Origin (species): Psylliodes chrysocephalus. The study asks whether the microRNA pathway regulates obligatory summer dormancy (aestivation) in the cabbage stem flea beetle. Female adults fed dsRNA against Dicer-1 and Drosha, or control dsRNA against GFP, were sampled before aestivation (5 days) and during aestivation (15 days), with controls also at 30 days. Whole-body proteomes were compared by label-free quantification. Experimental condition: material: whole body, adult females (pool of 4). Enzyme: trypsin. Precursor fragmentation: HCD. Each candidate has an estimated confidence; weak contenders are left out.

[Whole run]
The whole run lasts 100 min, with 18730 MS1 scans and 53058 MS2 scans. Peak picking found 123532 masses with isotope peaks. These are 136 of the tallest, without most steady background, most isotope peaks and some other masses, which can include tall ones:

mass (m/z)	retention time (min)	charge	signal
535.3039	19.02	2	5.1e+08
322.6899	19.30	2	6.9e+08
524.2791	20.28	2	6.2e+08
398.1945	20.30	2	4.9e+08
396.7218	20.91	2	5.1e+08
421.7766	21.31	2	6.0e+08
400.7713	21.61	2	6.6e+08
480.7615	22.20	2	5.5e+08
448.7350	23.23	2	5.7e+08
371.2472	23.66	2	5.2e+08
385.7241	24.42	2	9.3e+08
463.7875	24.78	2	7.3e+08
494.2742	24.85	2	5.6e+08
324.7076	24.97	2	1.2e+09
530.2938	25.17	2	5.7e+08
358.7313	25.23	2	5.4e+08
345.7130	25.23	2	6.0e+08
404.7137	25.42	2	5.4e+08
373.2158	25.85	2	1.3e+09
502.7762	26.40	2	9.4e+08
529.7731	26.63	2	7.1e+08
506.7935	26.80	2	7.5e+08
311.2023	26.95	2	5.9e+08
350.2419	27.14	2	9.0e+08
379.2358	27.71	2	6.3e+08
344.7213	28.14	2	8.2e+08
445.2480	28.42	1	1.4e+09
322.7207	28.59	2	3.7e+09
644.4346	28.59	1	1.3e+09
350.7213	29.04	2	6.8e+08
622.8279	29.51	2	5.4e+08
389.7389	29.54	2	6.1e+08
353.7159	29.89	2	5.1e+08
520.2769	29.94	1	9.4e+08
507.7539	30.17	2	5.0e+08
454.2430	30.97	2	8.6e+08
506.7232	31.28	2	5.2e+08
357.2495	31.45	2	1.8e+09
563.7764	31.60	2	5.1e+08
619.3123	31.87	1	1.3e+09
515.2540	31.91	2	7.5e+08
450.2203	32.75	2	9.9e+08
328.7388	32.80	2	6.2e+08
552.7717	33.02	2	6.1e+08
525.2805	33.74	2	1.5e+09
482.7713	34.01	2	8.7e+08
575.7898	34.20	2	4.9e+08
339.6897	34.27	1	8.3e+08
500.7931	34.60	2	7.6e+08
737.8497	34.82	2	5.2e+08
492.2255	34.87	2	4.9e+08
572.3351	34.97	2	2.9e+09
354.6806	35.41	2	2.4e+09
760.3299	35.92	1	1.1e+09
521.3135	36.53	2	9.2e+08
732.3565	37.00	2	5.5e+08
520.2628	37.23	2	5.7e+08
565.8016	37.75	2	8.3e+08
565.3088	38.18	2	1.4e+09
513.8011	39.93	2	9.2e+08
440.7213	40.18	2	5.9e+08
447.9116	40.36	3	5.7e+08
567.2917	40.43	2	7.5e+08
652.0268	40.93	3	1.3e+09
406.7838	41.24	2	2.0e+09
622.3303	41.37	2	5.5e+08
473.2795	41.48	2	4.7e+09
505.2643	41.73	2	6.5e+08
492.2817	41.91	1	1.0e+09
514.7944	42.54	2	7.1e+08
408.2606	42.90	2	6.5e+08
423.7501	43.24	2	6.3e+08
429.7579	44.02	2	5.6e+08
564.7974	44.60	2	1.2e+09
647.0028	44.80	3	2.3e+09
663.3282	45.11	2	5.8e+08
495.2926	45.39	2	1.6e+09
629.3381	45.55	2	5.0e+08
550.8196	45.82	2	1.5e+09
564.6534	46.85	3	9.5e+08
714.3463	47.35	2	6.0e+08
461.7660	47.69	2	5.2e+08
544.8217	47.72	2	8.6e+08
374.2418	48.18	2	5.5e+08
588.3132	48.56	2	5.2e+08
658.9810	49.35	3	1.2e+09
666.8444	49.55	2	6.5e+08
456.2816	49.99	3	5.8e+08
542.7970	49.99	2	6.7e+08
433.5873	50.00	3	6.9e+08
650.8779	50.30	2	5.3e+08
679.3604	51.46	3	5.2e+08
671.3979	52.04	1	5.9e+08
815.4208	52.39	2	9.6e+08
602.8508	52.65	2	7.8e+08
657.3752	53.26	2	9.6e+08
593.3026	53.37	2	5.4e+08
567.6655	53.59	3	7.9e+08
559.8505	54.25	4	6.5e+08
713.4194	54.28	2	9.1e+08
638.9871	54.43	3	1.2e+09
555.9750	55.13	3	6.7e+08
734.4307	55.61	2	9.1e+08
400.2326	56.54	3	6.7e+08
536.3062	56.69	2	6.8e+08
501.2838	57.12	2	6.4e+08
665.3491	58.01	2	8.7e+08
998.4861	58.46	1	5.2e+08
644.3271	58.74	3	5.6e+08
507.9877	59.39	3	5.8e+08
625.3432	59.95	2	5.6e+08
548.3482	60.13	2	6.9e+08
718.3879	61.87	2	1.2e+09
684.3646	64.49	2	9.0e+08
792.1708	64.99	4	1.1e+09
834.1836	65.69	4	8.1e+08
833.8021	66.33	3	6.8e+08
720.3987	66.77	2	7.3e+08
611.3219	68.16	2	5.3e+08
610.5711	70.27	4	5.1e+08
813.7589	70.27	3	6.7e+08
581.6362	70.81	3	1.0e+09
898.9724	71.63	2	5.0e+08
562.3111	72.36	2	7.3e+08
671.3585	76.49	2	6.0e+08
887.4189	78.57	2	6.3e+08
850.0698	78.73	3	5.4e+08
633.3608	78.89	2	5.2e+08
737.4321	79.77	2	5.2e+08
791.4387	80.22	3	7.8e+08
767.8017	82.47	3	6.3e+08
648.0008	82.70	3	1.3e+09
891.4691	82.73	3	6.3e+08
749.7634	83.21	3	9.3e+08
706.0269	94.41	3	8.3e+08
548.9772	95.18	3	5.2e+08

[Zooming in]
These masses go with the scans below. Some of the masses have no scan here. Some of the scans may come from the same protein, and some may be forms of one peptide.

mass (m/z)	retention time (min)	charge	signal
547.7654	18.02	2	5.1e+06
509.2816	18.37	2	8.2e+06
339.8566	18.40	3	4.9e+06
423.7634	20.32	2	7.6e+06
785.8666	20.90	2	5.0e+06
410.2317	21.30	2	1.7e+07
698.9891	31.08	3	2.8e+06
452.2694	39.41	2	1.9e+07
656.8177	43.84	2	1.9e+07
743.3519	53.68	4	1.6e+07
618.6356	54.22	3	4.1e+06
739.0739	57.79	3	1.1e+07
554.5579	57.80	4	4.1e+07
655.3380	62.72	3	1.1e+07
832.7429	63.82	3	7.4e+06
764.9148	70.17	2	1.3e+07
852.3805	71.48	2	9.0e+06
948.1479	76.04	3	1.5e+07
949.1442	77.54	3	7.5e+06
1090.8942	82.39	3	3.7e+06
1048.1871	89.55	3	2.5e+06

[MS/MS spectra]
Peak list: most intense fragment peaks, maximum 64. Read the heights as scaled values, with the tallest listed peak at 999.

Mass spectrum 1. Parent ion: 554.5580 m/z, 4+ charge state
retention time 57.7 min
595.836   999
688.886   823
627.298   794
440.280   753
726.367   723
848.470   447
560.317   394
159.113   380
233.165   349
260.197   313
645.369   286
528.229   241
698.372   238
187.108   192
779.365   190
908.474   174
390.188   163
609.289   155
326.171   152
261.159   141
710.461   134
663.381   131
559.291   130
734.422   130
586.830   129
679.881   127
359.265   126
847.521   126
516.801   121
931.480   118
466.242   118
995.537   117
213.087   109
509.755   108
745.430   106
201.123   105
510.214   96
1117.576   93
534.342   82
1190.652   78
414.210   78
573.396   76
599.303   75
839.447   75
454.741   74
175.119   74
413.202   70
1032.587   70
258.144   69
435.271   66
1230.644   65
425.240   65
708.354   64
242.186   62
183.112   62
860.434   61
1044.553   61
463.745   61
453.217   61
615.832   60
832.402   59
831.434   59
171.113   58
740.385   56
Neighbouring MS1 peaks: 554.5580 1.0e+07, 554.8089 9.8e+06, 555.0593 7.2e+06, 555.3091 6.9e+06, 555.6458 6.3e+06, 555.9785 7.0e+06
Best hit: VPDLSDVISVASGQHHTIVLK
Probability: 99%
From: RCC1-like domain-containing protein (PSYICH_LOCUS13160, A0A9P0DBI9)
Fragment assignments: 260.197 -> y2, 359.265 -> y3, 573.396 -> y5, 710.461 -> y6, 847.521 -> y7, 1032.587 -> y9, 516.801 -> y9^2, 560.317 -> y10^2, 595.836 -> y11^2, 645.369 -> y12^2, 688.886 -> y13^2, 745.430 -> y14^2, 425.240 -> b4, 627.298 -> b6, 726.367 -> b7, 839.447 -> b8, 242.186 -> y2-H2O, 586.830 -> y11-H2O^2, 679.881 -> y13-H2O^2, 609.289 -> b6-H2O, 708.354 -> b7-H2O, 908.474 -> b9-H2O, 599.303 -> a6, 698.372 -> a7, 159.113 -> internal SV-CO, 171.113 -> internal VA, 183.112 -> internal LS-H2O, 187.108 -> internal SV, 201.123 -> internal LS, 213.087 -> internal PD, 258.144 -> internal SVA, 326.171 -> internal PDL, 413.202 -> internal PDLS, 528.229 -> internal PDLSD
Likely co-fragmented peptide: IFNAEVLFR, charge 2, m/z 554.81; its peaks: 175.119 -> y1, 261.159 -> b2, 435.271 -> y3, 534.342 -> y4, 663.381 -> y5, 734.422 -> y6, 995.537 -> y8

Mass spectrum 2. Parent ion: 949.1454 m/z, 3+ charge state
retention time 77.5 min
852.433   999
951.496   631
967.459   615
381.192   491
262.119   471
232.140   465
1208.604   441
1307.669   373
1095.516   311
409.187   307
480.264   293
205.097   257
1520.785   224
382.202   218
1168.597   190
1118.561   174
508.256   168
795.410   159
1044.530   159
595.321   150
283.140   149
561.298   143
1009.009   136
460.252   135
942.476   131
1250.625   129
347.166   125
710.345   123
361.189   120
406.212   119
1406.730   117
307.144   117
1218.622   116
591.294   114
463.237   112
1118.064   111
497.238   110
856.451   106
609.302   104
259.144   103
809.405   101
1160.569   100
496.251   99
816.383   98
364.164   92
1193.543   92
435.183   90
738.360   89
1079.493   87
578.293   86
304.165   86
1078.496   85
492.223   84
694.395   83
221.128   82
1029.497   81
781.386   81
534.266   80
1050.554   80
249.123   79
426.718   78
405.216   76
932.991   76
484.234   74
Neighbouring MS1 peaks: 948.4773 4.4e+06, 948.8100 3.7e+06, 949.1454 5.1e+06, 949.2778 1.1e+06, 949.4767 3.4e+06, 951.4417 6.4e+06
Best hit: GFGFVTFADPANVNVVLQN[Deamidated]GPHTLDGR isolated at M+2
Probability: 90%
From: RRM domain-containing protein (PSYICH_LOCUS1468, A0A9P0CKN0)
Fragment assignments: 232.140 -> y2, 347.166 -> y3, 460.252 -> y4, 561.298 -> y5, 795.410 -> y7, 852.433 -> y8, 426.718 -> y8^2, 967.459 -> y9, 484.234 -> y9^2, 1095.516 -> y10, 1208.604 -> y11, 1307.669 -> y12, 1406.730 -> y13, 1520.785 -> y14, 951.496 -> y18^2, 1009.009 -> y19^2, 1044.530 -> y20^2, 1118.064 -> y21^2, 205.097 -> b2, 262.119 -> b3, 409.187 -> b4, 508.256 -> b5, 609.302 -> b6, 1078.496 -> y10-NH3, 591.294 -> b6-H2O, 738.360 -> b7-H2O, 809.405 -> b8-H2O, 381.192 -> a4, 480.264 -> a5, 942.476 -> precursor-H2O^3, 221.128 -> internal TF-CO, 249.123 -> internal TF, 283.140 -> internal PAN, 304.165 -> internal GFV, 405.216 -> internal GFVT, 496.251 -> internal PANVN, 595.321 -> internal PANVNV, 1079.493 -> y10-NH3 13C, 1118.561 -> y21^2 13C

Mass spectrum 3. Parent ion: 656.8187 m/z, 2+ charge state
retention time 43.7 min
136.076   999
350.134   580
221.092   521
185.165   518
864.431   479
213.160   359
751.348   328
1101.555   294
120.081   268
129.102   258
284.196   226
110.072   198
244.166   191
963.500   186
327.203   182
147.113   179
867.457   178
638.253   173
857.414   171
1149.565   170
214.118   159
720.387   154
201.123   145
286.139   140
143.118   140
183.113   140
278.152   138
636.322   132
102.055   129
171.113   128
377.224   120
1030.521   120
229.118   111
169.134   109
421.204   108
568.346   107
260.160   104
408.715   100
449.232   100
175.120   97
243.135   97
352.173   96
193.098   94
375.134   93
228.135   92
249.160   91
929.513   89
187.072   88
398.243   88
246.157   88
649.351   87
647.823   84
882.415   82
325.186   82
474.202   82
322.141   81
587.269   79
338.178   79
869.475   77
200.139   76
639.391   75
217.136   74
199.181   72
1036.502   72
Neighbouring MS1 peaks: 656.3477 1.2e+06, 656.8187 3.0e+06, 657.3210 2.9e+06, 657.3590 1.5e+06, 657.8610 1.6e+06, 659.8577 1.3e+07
Best hit: YGEVIDC[Carbamidomethyl]VVMK
Probability: 99%
From: RRM domain-containing protein (PSYICH_LOCUS1468, A0A9P0CKN0)
Fragment assignments: 147.113 -> y1, 278.152 -> y2, 377.224 -> y3, 636.322 -> y5, 751.348 -> y6, 864.431 -> y7, 963.500 -> y8, 1149.565 -> y10, 221.092 -> b2, 350.134 -> b3, 129.102 -> y1-H2O, 193.098 -> a2, 322.141 -> a3, 286.139 -> internal GEV, 375.134 -> internal DC[Carbamidomethyl]V, 474.202 -> internal DC[Carbamidomethyl]VV, 102.055 -> immonium E, 136.076 -> immonium Y
Likely co-fragmented peptide: VIAYFATVGASSK, charge 2, m/z 657.36; its peaks: 213.160 -> b2, 284.196 -> b3, 449.232 -> y5, 649.351 -> y7, 720.387 -> y8, 867.457 -> y9, 1030.521 -> y10, 1101.555 -> y11

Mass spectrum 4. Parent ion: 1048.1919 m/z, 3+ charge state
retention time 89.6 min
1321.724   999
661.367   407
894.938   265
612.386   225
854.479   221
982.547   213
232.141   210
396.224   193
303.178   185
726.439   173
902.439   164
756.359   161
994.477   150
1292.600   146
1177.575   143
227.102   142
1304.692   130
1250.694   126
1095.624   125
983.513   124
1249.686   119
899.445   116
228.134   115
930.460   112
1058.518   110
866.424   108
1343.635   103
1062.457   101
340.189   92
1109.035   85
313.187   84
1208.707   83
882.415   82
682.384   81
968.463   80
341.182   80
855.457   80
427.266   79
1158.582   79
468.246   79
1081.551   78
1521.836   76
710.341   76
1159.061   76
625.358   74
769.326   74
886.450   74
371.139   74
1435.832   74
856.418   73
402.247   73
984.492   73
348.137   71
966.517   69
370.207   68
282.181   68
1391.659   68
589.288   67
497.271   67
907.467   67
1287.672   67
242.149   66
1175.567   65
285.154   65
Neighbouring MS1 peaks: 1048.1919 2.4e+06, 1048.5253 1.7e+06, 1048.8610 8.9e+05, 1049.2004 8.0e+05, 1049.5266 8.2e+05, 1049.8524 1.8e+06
Best hit: LDLDNSGALSIDEFMSLPELQQNPLVQR
Probability: 90%
From: EF-hand domain-containing protein (PSYICH_LOCUS5017, A0A9P0CPU0)
Fragment assignments: 303.178 -> y2, 402.247 -> y3, 612.386 -> y5, 726.439 -> y6, 854.479 -> y7, 982.547 -> y8, 1095.624 -> y9, 1321.724 -> y11, 661.367 -> y11^2, 1521.836 -> y13, 899.445 -> b9, 1343.635 -> b13, 1304.692 -> y11-NH3, 769.326 -> b8-NH3, 882.415 -> b9-NH3, 968.463 -> b10-H2O, 1081.551 -> b11-H2O, 227.102 -> internal PE, 228.134 -> internal VQ, 242.149 -> internal LQ, 340.189 -> internal LPE, 370.207 -> internal LQQ, 468.246 -> internal PELQ

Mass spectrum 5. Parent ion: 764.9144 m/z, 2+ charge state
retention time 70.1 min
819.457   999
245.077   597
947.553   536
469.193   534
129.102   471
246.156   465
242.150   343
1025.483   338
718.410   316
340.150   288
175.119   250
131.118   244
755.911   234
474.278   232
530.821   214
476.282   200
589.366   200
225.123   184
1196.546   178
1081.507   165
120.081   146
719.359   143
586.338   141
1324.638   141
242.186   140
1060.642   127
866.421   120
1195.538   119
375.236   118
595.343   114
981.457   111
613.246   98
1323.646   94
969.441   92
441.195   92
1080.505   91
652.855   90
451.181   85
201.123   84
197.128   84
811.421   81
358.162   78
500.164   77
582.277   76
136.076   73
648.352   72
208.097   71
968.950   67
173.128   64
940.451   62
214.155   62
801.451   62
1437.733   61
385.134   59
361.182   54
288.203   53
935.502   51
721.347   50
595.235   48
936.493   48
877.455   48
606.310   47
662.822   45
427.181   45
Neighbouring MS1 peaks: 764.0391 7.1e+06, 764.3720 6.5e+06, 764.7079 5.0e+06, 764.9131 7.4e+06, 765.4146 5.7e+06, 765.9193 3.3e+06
Best hit: [Gln->pyro-Glu]-QLDELKTELTSLR
Probability: 99%
From: Large ribosomal subunit protein uL29 (PSYICH_LOCUS8402, A0A9P0CZA9)
Fragment assignments: 175.119 -> y1, 288.203 -> y2, 375.236 -> y3, 476.282 -> y4, 589.366 -> y5, 718.410 -> y6, 819.457 -> y7, 947.553 -> y8, 474.278 -> y8^2, 1060.642 -> y9, 530.821 -> y9^2, 595.343 -> y10^2, 652.855 -> y11^2, 225.123 -> b2, 340.150 -> b3, 469.193 -> b4, 582.277 -> b5, 811.421 -> b7, 801.451 -> y7-H2O, 586.338 -> y10-H2O^2, 208.097 -> b2-NH3, 451.181 -> b4-H2O, 197.128 -> a2, 441.195 -> a4, 755.911 -> precursor-H2O^2, 173.128 -> internal SL-CO, 201.123 -> internal SL, 242.186 -> internal LK, 245.077 -> internal DE, 358.162 -> internal LDE

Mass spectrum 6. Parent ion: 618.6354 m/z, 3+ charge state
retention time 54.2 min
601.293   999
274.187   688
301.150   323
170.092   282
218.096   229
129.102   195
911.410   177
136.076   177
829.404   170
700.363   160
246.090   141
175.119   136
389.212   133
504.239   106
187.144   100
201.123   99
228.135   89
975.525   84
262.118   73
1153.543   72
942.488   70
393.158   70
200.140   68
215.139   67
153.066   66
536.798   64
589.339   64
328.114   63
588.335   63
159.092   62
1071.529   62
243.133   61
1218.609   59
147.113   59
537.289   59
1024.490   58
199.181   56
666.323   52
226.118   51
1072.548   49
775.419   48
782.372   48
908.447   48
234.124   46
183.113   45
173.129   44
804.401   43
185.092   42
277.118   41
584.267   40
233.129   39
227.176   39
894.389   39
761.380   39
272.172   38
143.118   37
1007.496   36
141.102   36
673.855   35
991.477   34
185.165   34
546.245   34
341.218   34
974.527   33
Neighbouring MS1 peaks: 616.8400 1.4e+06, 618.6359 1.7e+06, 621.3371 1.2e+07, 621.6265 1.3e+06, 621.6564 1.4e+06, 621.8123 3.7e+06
Best hit: no confident match

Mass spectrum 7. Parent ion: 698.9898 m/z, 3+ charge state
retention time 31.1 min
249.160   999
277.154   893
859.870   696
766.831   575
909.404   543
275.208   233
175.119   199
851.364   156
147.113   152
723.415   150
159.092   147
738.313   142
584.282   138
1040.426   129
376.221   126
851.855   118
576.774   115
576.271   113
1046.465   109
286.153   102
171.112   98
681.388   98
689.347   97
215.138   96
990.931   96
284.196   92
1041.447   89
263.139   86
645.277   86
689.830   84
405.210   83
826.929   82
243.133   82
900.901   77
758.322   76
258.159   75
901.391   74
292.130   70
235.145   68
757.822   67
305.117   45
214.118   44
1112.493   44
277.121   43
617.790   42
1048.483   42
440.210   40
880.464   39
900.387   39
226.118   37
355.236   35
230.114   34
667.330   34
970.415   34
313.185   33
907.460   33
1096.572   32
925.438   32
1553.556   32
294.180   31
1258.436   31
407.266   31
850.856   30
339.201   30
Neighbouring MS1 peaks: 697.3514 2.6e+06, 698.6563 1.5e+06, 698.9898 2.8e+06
Best hit: LYVWGWNEHGSC[Carbamidomethyl]GTGDKK isolated at M+1
Probability: 99%
From: RCC1-like domain-containing protein (PSYICH_LOCUS13160, A0A9P0DBI9)
Fragment assignments: 147.113 -> y1, 275.208 -> y2, 909.404 -> y9, 1046.465 -> y10, 645.277 -> y12^2, 738.313 -> y13^2, 766.831 -> y14^2, 859.870 -> y15^2, 990.931 -> y17^2, 277.154 -> b2, 376.221 -> b3, 1048.483 -> b8, 757.822 -> y14-H2O^2, 758.322 -> y14-NH3^2, 850.856 -> y15-H2O^2, 851.364 -> y15-NH3^2, 900.387 -> y16-H2O^2, 900.901 -> y16-NH3^2, 249.160 -> a2, 235.145 -> internal YV-CO, 258.159 -> internal VW-CO, 263.139 -> internal YV, 286.153 -> internal VW, 159.092 -> immonium W

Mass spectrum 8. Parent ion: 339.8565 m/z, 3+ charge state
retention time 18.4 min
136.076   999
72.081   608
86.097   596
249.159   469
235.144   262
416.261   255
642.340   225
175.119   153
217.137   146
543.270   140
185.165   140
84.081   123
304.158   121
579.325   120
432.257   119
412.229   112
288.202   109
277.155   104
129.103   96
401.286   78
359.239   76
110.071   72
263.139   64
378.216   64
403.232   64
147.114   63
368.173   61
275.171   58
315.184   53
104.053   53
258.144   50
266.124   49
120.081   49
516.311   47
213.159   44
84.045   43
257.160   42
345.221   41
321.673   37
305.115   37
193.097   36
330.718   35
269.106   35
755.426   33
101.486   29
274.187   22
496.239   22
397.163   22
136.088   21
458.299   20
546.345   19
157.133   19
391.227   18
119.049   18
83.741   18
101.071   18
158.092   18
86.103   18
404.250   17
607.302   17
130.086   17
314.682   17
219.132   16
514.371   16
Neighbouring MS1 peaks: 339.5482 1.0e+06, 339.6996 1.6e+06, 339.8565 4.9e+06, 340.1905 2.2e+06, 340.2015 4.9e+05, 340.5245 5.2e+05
Best hit: VYIVMHQK
Probability: 99%
From: Large ribosomal subunit protein uL29 (PSYICH_LOCUS8402, A0A9P0CZA9)
Fragment assignments: 147.114 -> y1, 275.171 -> y2, 412.229 -> y3, 543.270 -> y4, 642.340 -> y5, 321.673 -> y5^2, 755.426 -> y6, 378.216 -> y6^2, 263.139 -> b2, 129.103 -> y1-H2O, 130.086 -> y1-NH3, 257.160 -> y2-H2O, 258.144 -> y2-NH3, 235.144 -> a2, 185.165 -> internal IV-CO, 213.159 -> internal IV, 249.159 -> internal YI-CO, 266.124 -> internal HQ, 269.106 -> internal MH, 277.155 -> internal YI, 368.173 -> internal VMH, 397.163 -> internal MHQ, 72.081 -> immonium V, 84.045 -> immonium Q-NH3, 84.081 -> immonium K-NH3, 86.097 -> immonium L/I, 101.071 -> immonium Q, 104.053 -> immonium M, 110.071 -> immonium H, 136.076 -> immonium Y

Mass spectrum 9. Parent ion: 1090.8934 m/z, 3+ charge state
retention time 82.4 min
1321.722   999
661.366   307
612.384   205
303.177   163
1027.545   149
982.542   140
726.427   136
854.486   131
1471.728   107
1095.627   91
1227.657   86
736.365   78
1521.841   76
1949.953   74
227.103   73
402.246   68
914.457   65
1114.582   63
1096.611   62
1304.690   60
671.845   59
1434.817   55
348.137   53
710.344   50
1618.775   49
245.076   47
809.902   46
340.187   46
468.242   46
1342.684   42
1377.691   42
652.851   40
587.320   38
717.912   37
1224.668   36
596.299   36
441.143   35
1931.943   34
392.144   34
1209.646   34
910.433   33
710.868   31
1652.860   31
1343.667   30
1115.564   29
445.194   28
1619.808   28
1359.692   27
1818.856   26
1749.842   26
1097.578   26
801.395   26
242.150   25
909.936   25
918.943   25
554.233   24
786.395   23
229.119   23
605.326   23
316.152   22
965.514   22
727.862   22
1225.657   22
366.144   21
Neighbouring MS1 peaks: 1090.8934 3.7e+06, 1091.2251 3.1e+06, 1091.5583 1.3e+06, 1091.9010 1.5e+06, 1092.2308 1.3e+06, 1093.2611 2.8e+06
Against scan 4, this peptide measures about 128.10 Da heavier. Recurring here: that scan's y5, y6, y7, y8, y9, y11, y11^2 and y13. Moved by the same mass: that scan's b9 to 1027.545 (b10 here), b13 to 1471.728 (b14 here).
Best hit: KLDLDNSGALSIDEFMSLPELQQNPLVQR
Probability: 99%
From: EF-hand domain-containing protein (PSYICH_LOCUS5017, A0A9P0CPU0)
Fragment assignments: 303.177 -> y2, 402.246 -> y3, 612.384 -> y5, 726.427 -> y6, 854.486 -> y7, 982.542 -> y8, 1095.627 -> y9, 1224.668 -> y10, 1321.722 -> y11, 661.366 -> y11^2, 1434.817 -> y12, 717.912 -> y12^2, 1521.841 -> y13, 1343.667 -> y24^2, 786.395 -> b7, 914.457 -> b9, 1027.545 -> b10, 1114.582 -> b11, 1227.657 -> b12, 1342.684 -> b13, 671.845 -> b13^2, 1471.728 -> b14, 736.365 -> b14^2, 809.902 -> b15^2, 1749.842 -> b16, 918.943 -> b17^2, 1949.953 -> b18, 965.514 -> y8-NH3, 1304.690 -> y11-NH3, 652.851 -> y11-NH3^2, 340.187 -> b3-NH3, 1209.646 -> b12-H2O, 605.326 -> b12-H2O^2, 727.862 -> b14-NH3^2, 801.395 -> b15-NH3^2, 1818.856 -> b17-H2O, 909.936 -> b17-H2O^2, 910.433 -> b17-NH3^2, 1931.943 -> b18-H2O, 227.103 -> internal PE, 229.119 -> internal LD, 242.150 -> internal LQ, 245.076 -> internal DE, 316.152 -> internal SID, 392.144 -> internal DEF, 445.194 -> internal SIDE, 468.242 -> internal PELQ, 710.344 -> internal PELQQN

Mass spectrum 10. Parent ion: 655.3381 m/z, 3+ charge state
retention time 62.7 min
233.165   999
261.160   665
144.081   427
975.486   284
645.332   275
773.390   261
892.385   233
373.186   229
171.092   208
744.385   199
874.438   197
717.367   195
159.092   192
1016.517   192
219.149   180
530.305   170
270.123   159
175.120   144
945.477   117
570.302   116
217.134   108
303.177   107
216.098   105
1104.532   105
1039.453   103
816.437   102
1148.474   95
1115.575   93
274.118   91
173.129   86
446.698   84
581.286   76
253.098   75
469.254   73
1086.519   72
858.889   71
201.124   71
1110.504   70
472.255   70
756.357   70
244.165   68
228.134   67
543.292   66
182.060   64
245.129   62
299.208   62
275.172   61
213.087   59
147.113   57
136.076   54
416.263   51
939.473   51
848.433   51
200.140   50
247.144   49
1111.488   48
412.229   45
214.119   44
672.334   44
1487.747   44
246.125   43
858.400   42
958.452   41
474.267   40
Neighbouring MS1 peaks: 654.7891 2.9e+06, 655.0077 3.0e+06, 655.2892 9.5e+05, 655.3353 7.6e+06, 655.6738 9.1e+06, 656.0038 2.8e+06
Best hit: LFVGGLSWETTQDNLQR
Probability: 90%
From: RRM domain-containing protein (PSYICH_LOCUS1468, A0A9P0CKN0)
Fragment assignments: 175.120 -> y1, 303.177 -> y2, 416.263 -> y3, 530.305 -> y4, 645.332 -> y5, 773.390 -> y6, 874.438 -> y7, 975.486 -> y8, 1104.532 -> y9, 261.160 -> b2, 474.267 -> b5, 756.357 -> y6-NH3, 958.452 -> y8-NH3, 1086.519 -> y9-H2O, 233.165 -> a2, 173.129 -> internal LS-CO, 200.140 -> internal NL-CO, 201.124 -> internal LS, 214.119 -> internal VGG, 219.149 -> internal FV-CO, 228.134 -> internal NL, 246.125 -> internal SW-CO, 247.144 -> internal FV, 274.118 -> internal SW, 159.092 -> immonium W

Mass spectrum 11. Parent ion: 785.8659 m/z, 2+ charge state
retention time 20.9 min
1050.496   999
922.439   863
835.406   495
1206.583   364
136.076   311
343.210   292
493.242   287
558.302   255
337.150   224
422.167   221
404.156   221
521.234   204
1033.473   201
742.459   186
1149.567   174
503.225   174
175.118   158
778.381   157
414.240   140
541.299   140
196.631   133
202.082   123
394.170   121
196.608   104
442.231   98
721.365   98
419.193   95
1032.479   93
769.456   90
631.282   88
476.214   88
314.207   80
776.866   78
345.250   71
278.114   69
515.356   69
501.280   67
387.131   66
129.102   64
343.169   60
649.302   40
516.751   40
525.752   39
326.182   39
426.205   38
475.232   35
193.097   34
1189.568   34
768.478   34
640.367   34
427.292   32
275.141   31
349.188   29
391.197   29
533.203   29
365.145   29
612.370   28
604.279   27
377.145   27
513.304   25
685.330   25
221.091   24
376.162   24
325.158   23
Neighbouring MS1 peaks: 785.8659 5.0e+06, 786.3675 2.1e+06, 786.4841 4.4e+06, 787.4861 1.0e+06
Best hit: GSGYGVVQ[Deamidated]SYHPYR
Probability: 40%
Competing matches: other, 60%
From: RRM domain-containing protein (PSYICH_LOCUS1468, A0A9P0CKN0), if the peptide is right
Fragment assignments: 175.118 -> y1, 476.214 -> y7^2, 1050.496 -> y8, 525.752 -> y8^2, 1149.567 -> y9, 1206.583 -> y10, 685.330 -> y11^2, 202.082 -> b3, 365.145 -> b4, 422.167 -> b5, 521.234 -> b6, 1032.479 -> y8-H2O, 1033.473 -> y8-NH3, 516.751 -> y8-H2O^2, 1189.568 -> y10-NH3, 404.156 -> b5-H2O, 503.225 -> b6-H2O, 337.150 -> a4, 394.170 -> a5, 493.242 -> a6, 776.866 -> precursor-H2O^2, 193.097 -> internal GY-CO, 221.091 -> internal GY, 278.114 -> internal GYG, 136.076 -> immonium Y

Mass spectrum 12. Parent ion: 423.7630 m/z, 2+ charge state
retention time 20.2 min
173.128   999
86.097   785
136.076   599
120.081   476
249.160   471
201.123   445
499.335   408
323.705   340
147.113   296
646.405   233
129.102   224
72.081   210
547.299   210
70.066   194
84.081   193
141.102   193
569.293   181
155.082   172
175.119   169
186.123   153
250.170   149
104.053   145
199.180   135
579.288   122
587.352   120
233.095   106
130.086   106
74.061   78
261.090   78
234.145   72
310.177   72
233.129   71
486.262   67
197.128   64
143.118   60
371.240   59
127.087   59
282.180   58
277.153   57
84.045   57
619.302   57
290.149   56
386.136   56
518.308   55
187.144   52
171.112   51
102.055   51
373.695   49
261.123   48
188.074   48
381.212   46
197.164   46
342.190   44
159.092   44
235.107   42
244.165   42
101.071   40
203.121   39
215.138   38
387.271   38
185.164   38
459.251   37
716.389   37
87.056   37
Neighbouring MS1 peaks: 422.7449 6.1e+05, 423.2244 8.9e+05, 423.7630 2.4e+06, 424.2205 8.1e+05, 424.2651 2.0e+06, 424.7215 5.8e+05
Best hit: no peptide assigned

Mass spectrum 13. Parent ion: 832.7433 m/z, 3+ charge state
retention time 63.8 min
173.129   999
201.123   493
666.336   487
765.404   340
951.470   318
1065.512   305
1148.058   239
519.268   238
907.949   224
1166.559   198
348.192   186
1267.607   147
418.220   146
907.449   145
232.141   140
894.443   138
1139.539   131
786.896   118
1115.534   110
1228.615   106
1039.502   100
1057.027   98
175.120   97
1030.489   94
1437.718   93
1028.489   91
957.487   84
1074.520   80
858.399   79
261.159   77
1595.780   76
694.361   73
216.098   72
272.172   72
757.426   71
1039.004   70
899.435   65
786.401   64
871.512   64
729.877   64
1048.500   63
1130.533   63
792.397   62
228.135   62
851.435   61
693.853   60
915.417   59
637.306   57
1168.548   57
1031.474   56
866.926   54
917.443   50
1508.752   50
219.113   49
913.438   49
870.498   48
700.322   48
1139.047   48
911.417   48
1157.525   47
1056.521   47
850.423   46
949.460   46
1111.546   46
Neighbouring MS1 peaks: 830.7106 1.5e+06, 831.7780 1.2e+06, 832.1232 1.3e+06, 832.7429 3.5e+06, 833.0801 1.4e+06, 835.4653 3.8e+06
Best hit: TVFAGWTHSAGLTTNGEVFTWGR isolated at M+1
Probability: 99%
From: RCC1-like domain-containing protein (PSYICH_LOCUS13160, A0A9P0DBI9)
Fragment assignments: 175.120 -> y1, 232.141 -> y2, 418.220 -> y3, 519.268 -> y4, 666.336 -> y5, 765.404 -> y6, 894.443 -> y7, 951.470 -> y8, 1065.512 -> y9, 1166.559 -> y10, 1267.607 -> y11, 1437.718 -> y13, 1508.752 -> y14, 1595.780 -> y15, 866.926 -> y16^2, 917.443 -> y17^2, 1039.004 -> y19^2, 1074.520 -> y20^2, 1148.058 -> y21^2, 201.123 -> b2, 348.192 -> b3, 1115.534 -> b11, 1228.615 -> b12, 1039.502 -> b20^2, 1139.047 -> y21-H2O^2, 1139.539 -> y21-NH3^2, 1030.489 -> b20-H2O^2, 173.129 -> a2, 216.098 -> internal TN, 219.113 -> internal FA

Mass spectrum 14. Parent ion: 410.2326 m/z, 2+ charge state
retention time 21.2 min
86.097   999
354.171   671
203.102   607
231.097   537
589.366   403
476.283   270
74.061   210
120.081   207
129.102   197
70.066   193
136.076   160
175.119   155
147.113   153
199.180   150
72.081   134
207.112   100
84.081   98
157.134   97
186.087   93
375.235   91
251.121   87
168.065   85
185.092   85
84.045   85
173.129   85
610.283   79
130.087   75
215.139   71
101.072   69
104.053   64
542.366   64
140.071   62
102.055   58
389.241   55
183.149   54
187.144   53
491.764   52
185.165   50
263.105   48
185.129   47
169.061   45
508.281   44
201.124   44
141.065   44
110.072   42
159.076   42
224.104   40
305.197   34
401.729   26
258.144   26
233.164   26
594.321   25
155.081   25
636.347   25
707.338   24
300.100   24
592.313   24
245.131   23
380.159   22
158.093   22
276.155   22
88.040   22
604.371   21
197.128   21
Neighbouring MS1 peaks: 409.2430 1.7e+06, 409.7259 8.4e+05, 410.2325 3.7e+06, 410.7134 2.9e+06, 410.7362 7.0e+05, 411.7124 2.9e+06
Relative to scan 5, this peptide measures about 709.36 Da lighter. Shared peaks include scan 5's y1, y3, y4 and y5.
Best hit: TELTSLR
Probability: 90%
From: Large ribosomal subunit protein uL29 (PSYICH_LOCUS8402, A0A9P0CZA9)
Fragment assignments: 175.119 -> y1, 375.235 -> y3, 476.283 -> y4, 589.366 -> y5, 231.097 -> b2, 158.093 -> y1-NH3, 74.061 -> a1, 203.102 -> a2, 173.129 -> internal SL-CO, 187.144 -> internal LT-CO, 197.128 -> internal LT-H2O, 201.124 -> internal SL, 215.139 -> internal LT, 84.045 -> immonium E-H2O, 86.097 -> immonium L/I, 102.055 -> immonium E

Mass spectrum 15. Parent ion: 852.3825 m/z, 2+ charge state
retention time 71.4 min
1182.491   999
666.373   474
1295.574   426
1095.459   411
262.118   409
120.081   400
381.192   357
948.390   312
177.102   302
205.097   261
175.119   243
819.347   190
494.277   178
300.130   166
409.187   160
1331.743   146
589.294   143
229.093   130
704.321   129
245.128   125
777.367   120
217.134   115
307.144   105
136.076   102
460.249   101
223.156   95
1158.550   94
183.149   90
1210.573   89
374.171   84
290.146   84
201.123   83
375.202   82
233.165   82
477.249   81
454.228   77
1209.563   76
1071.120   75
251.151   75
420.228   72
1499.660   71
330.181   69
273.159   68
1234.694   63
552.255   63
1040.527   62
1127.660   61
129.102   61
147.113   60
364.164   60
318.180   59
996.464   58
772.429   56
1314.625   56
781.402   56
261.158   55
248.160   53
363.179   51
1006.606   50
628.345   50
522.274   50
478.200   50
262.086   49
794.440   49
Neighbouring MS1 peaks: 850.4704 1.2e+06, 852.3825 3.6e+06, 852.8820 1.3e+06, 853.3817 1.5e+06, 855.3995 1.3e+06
Best hit: GFGFLSFEDDEAVDR
Probability: 99%
From: RRM domain-containing protein (PSYICH_LOCUS1468, A0A9P0CKN0)
Fragment assignments: 175.119 -> y1, 290.146 -> y2, 460.249 -> y4, 589.294 -> y5, 704.321 -> y6, 819.347 -> y7, 948.390 -> y8, 1095.459 -> y9, 1182.491 -> y10, 1295.574 -> y11, 1499.660 -> y13, 205.097 -> b2, 262.118 -> b3, 409.187 -> b4, 522.274 -> b5, 177.102 -> a2, 381.192 -> a4, 494.277 -> a5, 201.123 -> internal LS, 233.165 -> internal FL-CO, 261.158 -> internal FL, 318.180 -> internal GFL, 120.081 -> immonium F

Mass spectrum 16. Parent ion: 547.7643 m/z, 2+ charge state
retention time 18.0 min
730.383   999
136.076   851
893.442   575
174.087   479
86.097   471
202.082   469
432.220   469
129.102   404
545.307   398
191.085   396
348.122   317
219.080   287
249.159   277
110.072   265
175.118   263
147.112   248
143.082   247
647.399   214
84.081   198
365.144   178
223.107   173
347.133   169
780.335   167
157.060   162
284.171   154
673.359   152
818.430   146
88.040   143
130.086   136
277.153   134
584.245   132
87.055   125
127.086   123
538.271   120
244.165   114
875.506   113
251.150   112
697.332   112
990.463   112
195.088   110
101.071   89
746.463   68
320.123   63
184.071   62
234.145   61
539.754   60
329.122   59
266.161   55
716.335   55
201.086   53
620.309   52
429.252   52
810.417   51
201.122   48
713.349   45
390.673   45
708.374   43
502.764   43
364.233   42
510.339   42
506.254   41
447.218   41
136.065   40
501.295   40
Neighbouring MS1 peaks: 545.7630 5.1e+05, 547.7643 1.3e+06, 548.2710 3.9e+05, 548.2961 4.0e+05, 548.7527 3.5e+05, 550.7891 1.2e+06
Best hit: NSYGQLGAER
Probability: 99%
From: RCC1-like domain-containing protein (PSYICH_LOCUS13160, A0A9P0DBI9)
Fragment assignments: 175.118 -> y1, 432.220 -> y4, 545.307 -> y5, 673.359 -> y6, 730.383 -> y7, 893.442 -> y8, 202.082 -> b2, 365.144 -> b3, 713.349 -> y7-NH3, 184.071 -> b2-H2O, 347.133 -> b3-H2O, 348.122 -> b3-NH3, 87.055 -> a1, 174.087 -> a2, 201.086 -> internal AE, 86.097 -> immonium L/I, 101.071 -> immonium Q, 136.076 -> immonium Y
Likely co-fragmented peptide: SMEVHIIHK, charge 2, m/z 547.29; its peaks: 147.112 -> y1, 219.080 -> b2, 284.171 -> y2, 510.339 -> y4, 584.245 -> b5, 647.399 -> y5, 697.332 -> b6, 746.463 -> y6, 810.417 -> b7, 875.506 -> y7

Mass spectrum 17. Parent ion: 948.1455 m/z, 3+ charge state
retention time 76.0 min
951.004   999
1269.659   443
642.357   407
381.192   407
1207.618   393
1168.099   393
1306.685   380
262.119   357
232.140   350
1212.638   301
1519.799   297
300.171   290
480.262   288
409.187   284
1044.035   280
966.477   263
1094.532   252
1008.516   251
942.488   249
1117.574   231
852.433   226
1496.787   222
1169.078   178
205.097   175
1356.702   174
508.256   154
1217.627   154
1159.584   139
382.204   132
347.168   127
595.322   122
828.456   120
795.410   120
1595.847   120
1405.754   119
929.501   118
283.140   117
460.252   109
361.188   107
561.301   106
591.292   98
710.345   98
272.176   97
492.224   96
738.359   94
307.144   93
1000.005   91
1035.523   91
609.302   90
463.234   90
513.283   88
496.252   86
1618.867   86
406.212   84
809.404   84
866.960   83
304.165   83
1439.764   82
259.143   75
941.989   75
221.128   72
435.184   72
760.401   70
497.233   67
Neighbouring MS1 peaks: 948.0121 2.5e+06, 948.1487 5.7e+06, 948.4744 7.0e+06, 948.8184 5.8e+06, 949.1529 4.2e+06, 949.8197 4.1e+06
Best hit: GFGFVTFADPANVNVVLQNGPHTLDGR
Probability: 99%
From: RRM domain-containing protein (PSYICH_LOCUS1468, A0A9P0CKN0)
Fragment assignments: 232.140 -> y2, 347.168 -> y3, 460.252 -> y4, 561.301 -> y5, 795.410 -> y7, 852.433 -> y8, 966.477 -> y9, 1094.532 -> y10, 1207.618 -> y11, 1306.685 -> y12, 1405.754 -> y13, 1519.799 -> y14, 760.401 -> y14^2, 1618.867 -> y15, 866.960 -> y16^2, 951.004 -> y18^2, 1008.516 -> y19^2, 1044.035 -> y20^2, 1117.574 -> y21^2, 1168.099 -> y22^2, 1217.627 -> y23^2, 205.097 -> b2, 262.119 -> b3, 409.187 -> b4, 508.256 -> b5, 609.302 -> b6, 1000.005 -> y19-NH3^2, 1035.523 -> y20-NH3^2, 1159.584 -> y22-NH3^2, 591.292 -> b6-H2O, 738.359 -> b7-H2O, 809.404 -> b8-H2O, 381.192 -> a4, 480.262 -> a5, 283.140 -> internal PAN, 304.165 -> internal GFV, 496.252 -> internal PANVN, 595.322 -> internal PANVNV

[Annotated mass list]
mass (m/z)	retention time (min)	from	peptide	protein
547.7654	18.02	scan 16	NSYGQLGAER	RCC1-like domain-containing protein (A0A9P0DBI9)
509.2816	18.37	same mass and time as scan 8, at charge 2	VYIVMHQK	Large ribosomal subunit protein uL29 (A0A9P0CZA9)
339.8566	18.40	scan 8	VYIVMHQK	Large ribosomal subunit protein uL29 (A0A9P0CZA9)
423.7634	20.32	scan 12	unknown	-
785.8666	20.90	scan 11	GSGYGVVQ[Deamidated]SYHPYR (only a guess)	RRM domain-containing protein (A0A9P0CKN0), if the peptide is right
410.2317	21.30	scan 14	TELTSLR	Large ribosomal subunit protein uL29 (A0A9P0CZA9)
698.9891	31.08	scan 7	LYVWGWNEHGSC[Carbamidomethyl]GTGDKK isolated at M+1	RCC1-like domain-containing protein (A0A9P0DBI9)
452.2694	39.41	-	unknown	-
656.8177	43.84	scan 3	YGEVIDC[Carbamidomethyl]VVMK	RRM domain-containing protein (A0A9P0CKN0)
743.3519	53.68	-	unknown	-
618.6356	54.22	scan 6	unknown	-
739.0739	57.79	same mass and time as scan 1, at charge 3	VPDLSDVISVASGQHHTIVLK	RCC1-like domain-containing protein (A0A9P0DBI9)
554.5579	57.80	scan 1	VPDLSDVISVASGQHHTIVLK	RCC1-like domain-containing protein (A0A9P0DBI9)
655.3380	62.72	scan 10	LFVGGLSWETTQDNLQR	RRM domain-containing protein (A0A9P0CKN0)
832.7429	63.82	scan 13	TVFAGWTHSAGLTTNGEVFTWGR isolated at M+1	RCC1-like domain-containing protein (A0A9P0DBI9)
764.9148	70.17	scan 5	[Gln->pyro-Glu]-QLDELKTELTSLR	Large ribosomal subunit protein uL29 (A0A9P0CZA9)
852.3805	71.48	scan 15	GFGFLSFEDDEAVDR	RRM domain-containing protein (A0A9P0CKN0)
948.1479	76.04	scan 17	GFGFVTFADPANVNVVLQNGPHTLDGR	RRM domain-containing protein (A0A9P0CKN0)
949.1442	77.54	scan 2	GFGFVTFADPANVNVVLQN[Deamidated]GPHTLDGR isolated at M+2	RRM domain-containing protein (A0A9P0CKN0)
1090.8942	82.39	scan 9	KLDLDNSGALSIDEFMSLPELQQNPLVQR	EF-hand domain-containing protein (A0A9P0CPU0)
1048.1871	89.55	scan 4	LDLDNSGALSIDEFMSLPELQQNPLVQR	EF-hand domain-containing protein (A0A9P0CPU0)

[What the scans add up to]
- Scans 1, 7, 13 and 16: 4 peptides of RCC1-like domain-containing protein (PSYICH_LOCUS13160, A0A9P0DBI9). These scans cover residues 193-213, 252-284 and 318-335 of its 364 residues.
- Scans 2, 3, 10, 15 and 17: 4 peptides of RRM domain-containing protein (PSYICH_LOCUS1468, A0A9P0CKN0). These scans cover residues 19-35, 40-50, 59-85 and 149-163 of its 433 residues. Scan 11 may belong here too.
- Scans 4 and 9: 2 peptides of EF-hand domain-containing protein (PSYICH_LOCUS5017, A0A9P0CPU0). These scans cover residues 29-57 of its 170 residues.
- Scans 5, 8 and 14: 3 peptides of Large ribosomal subunit protein uL29 (PSYICH_LOCUS8402, A0A9P0CZA9). These scans cover residues 20-32 and 57-64 of its 123 residues.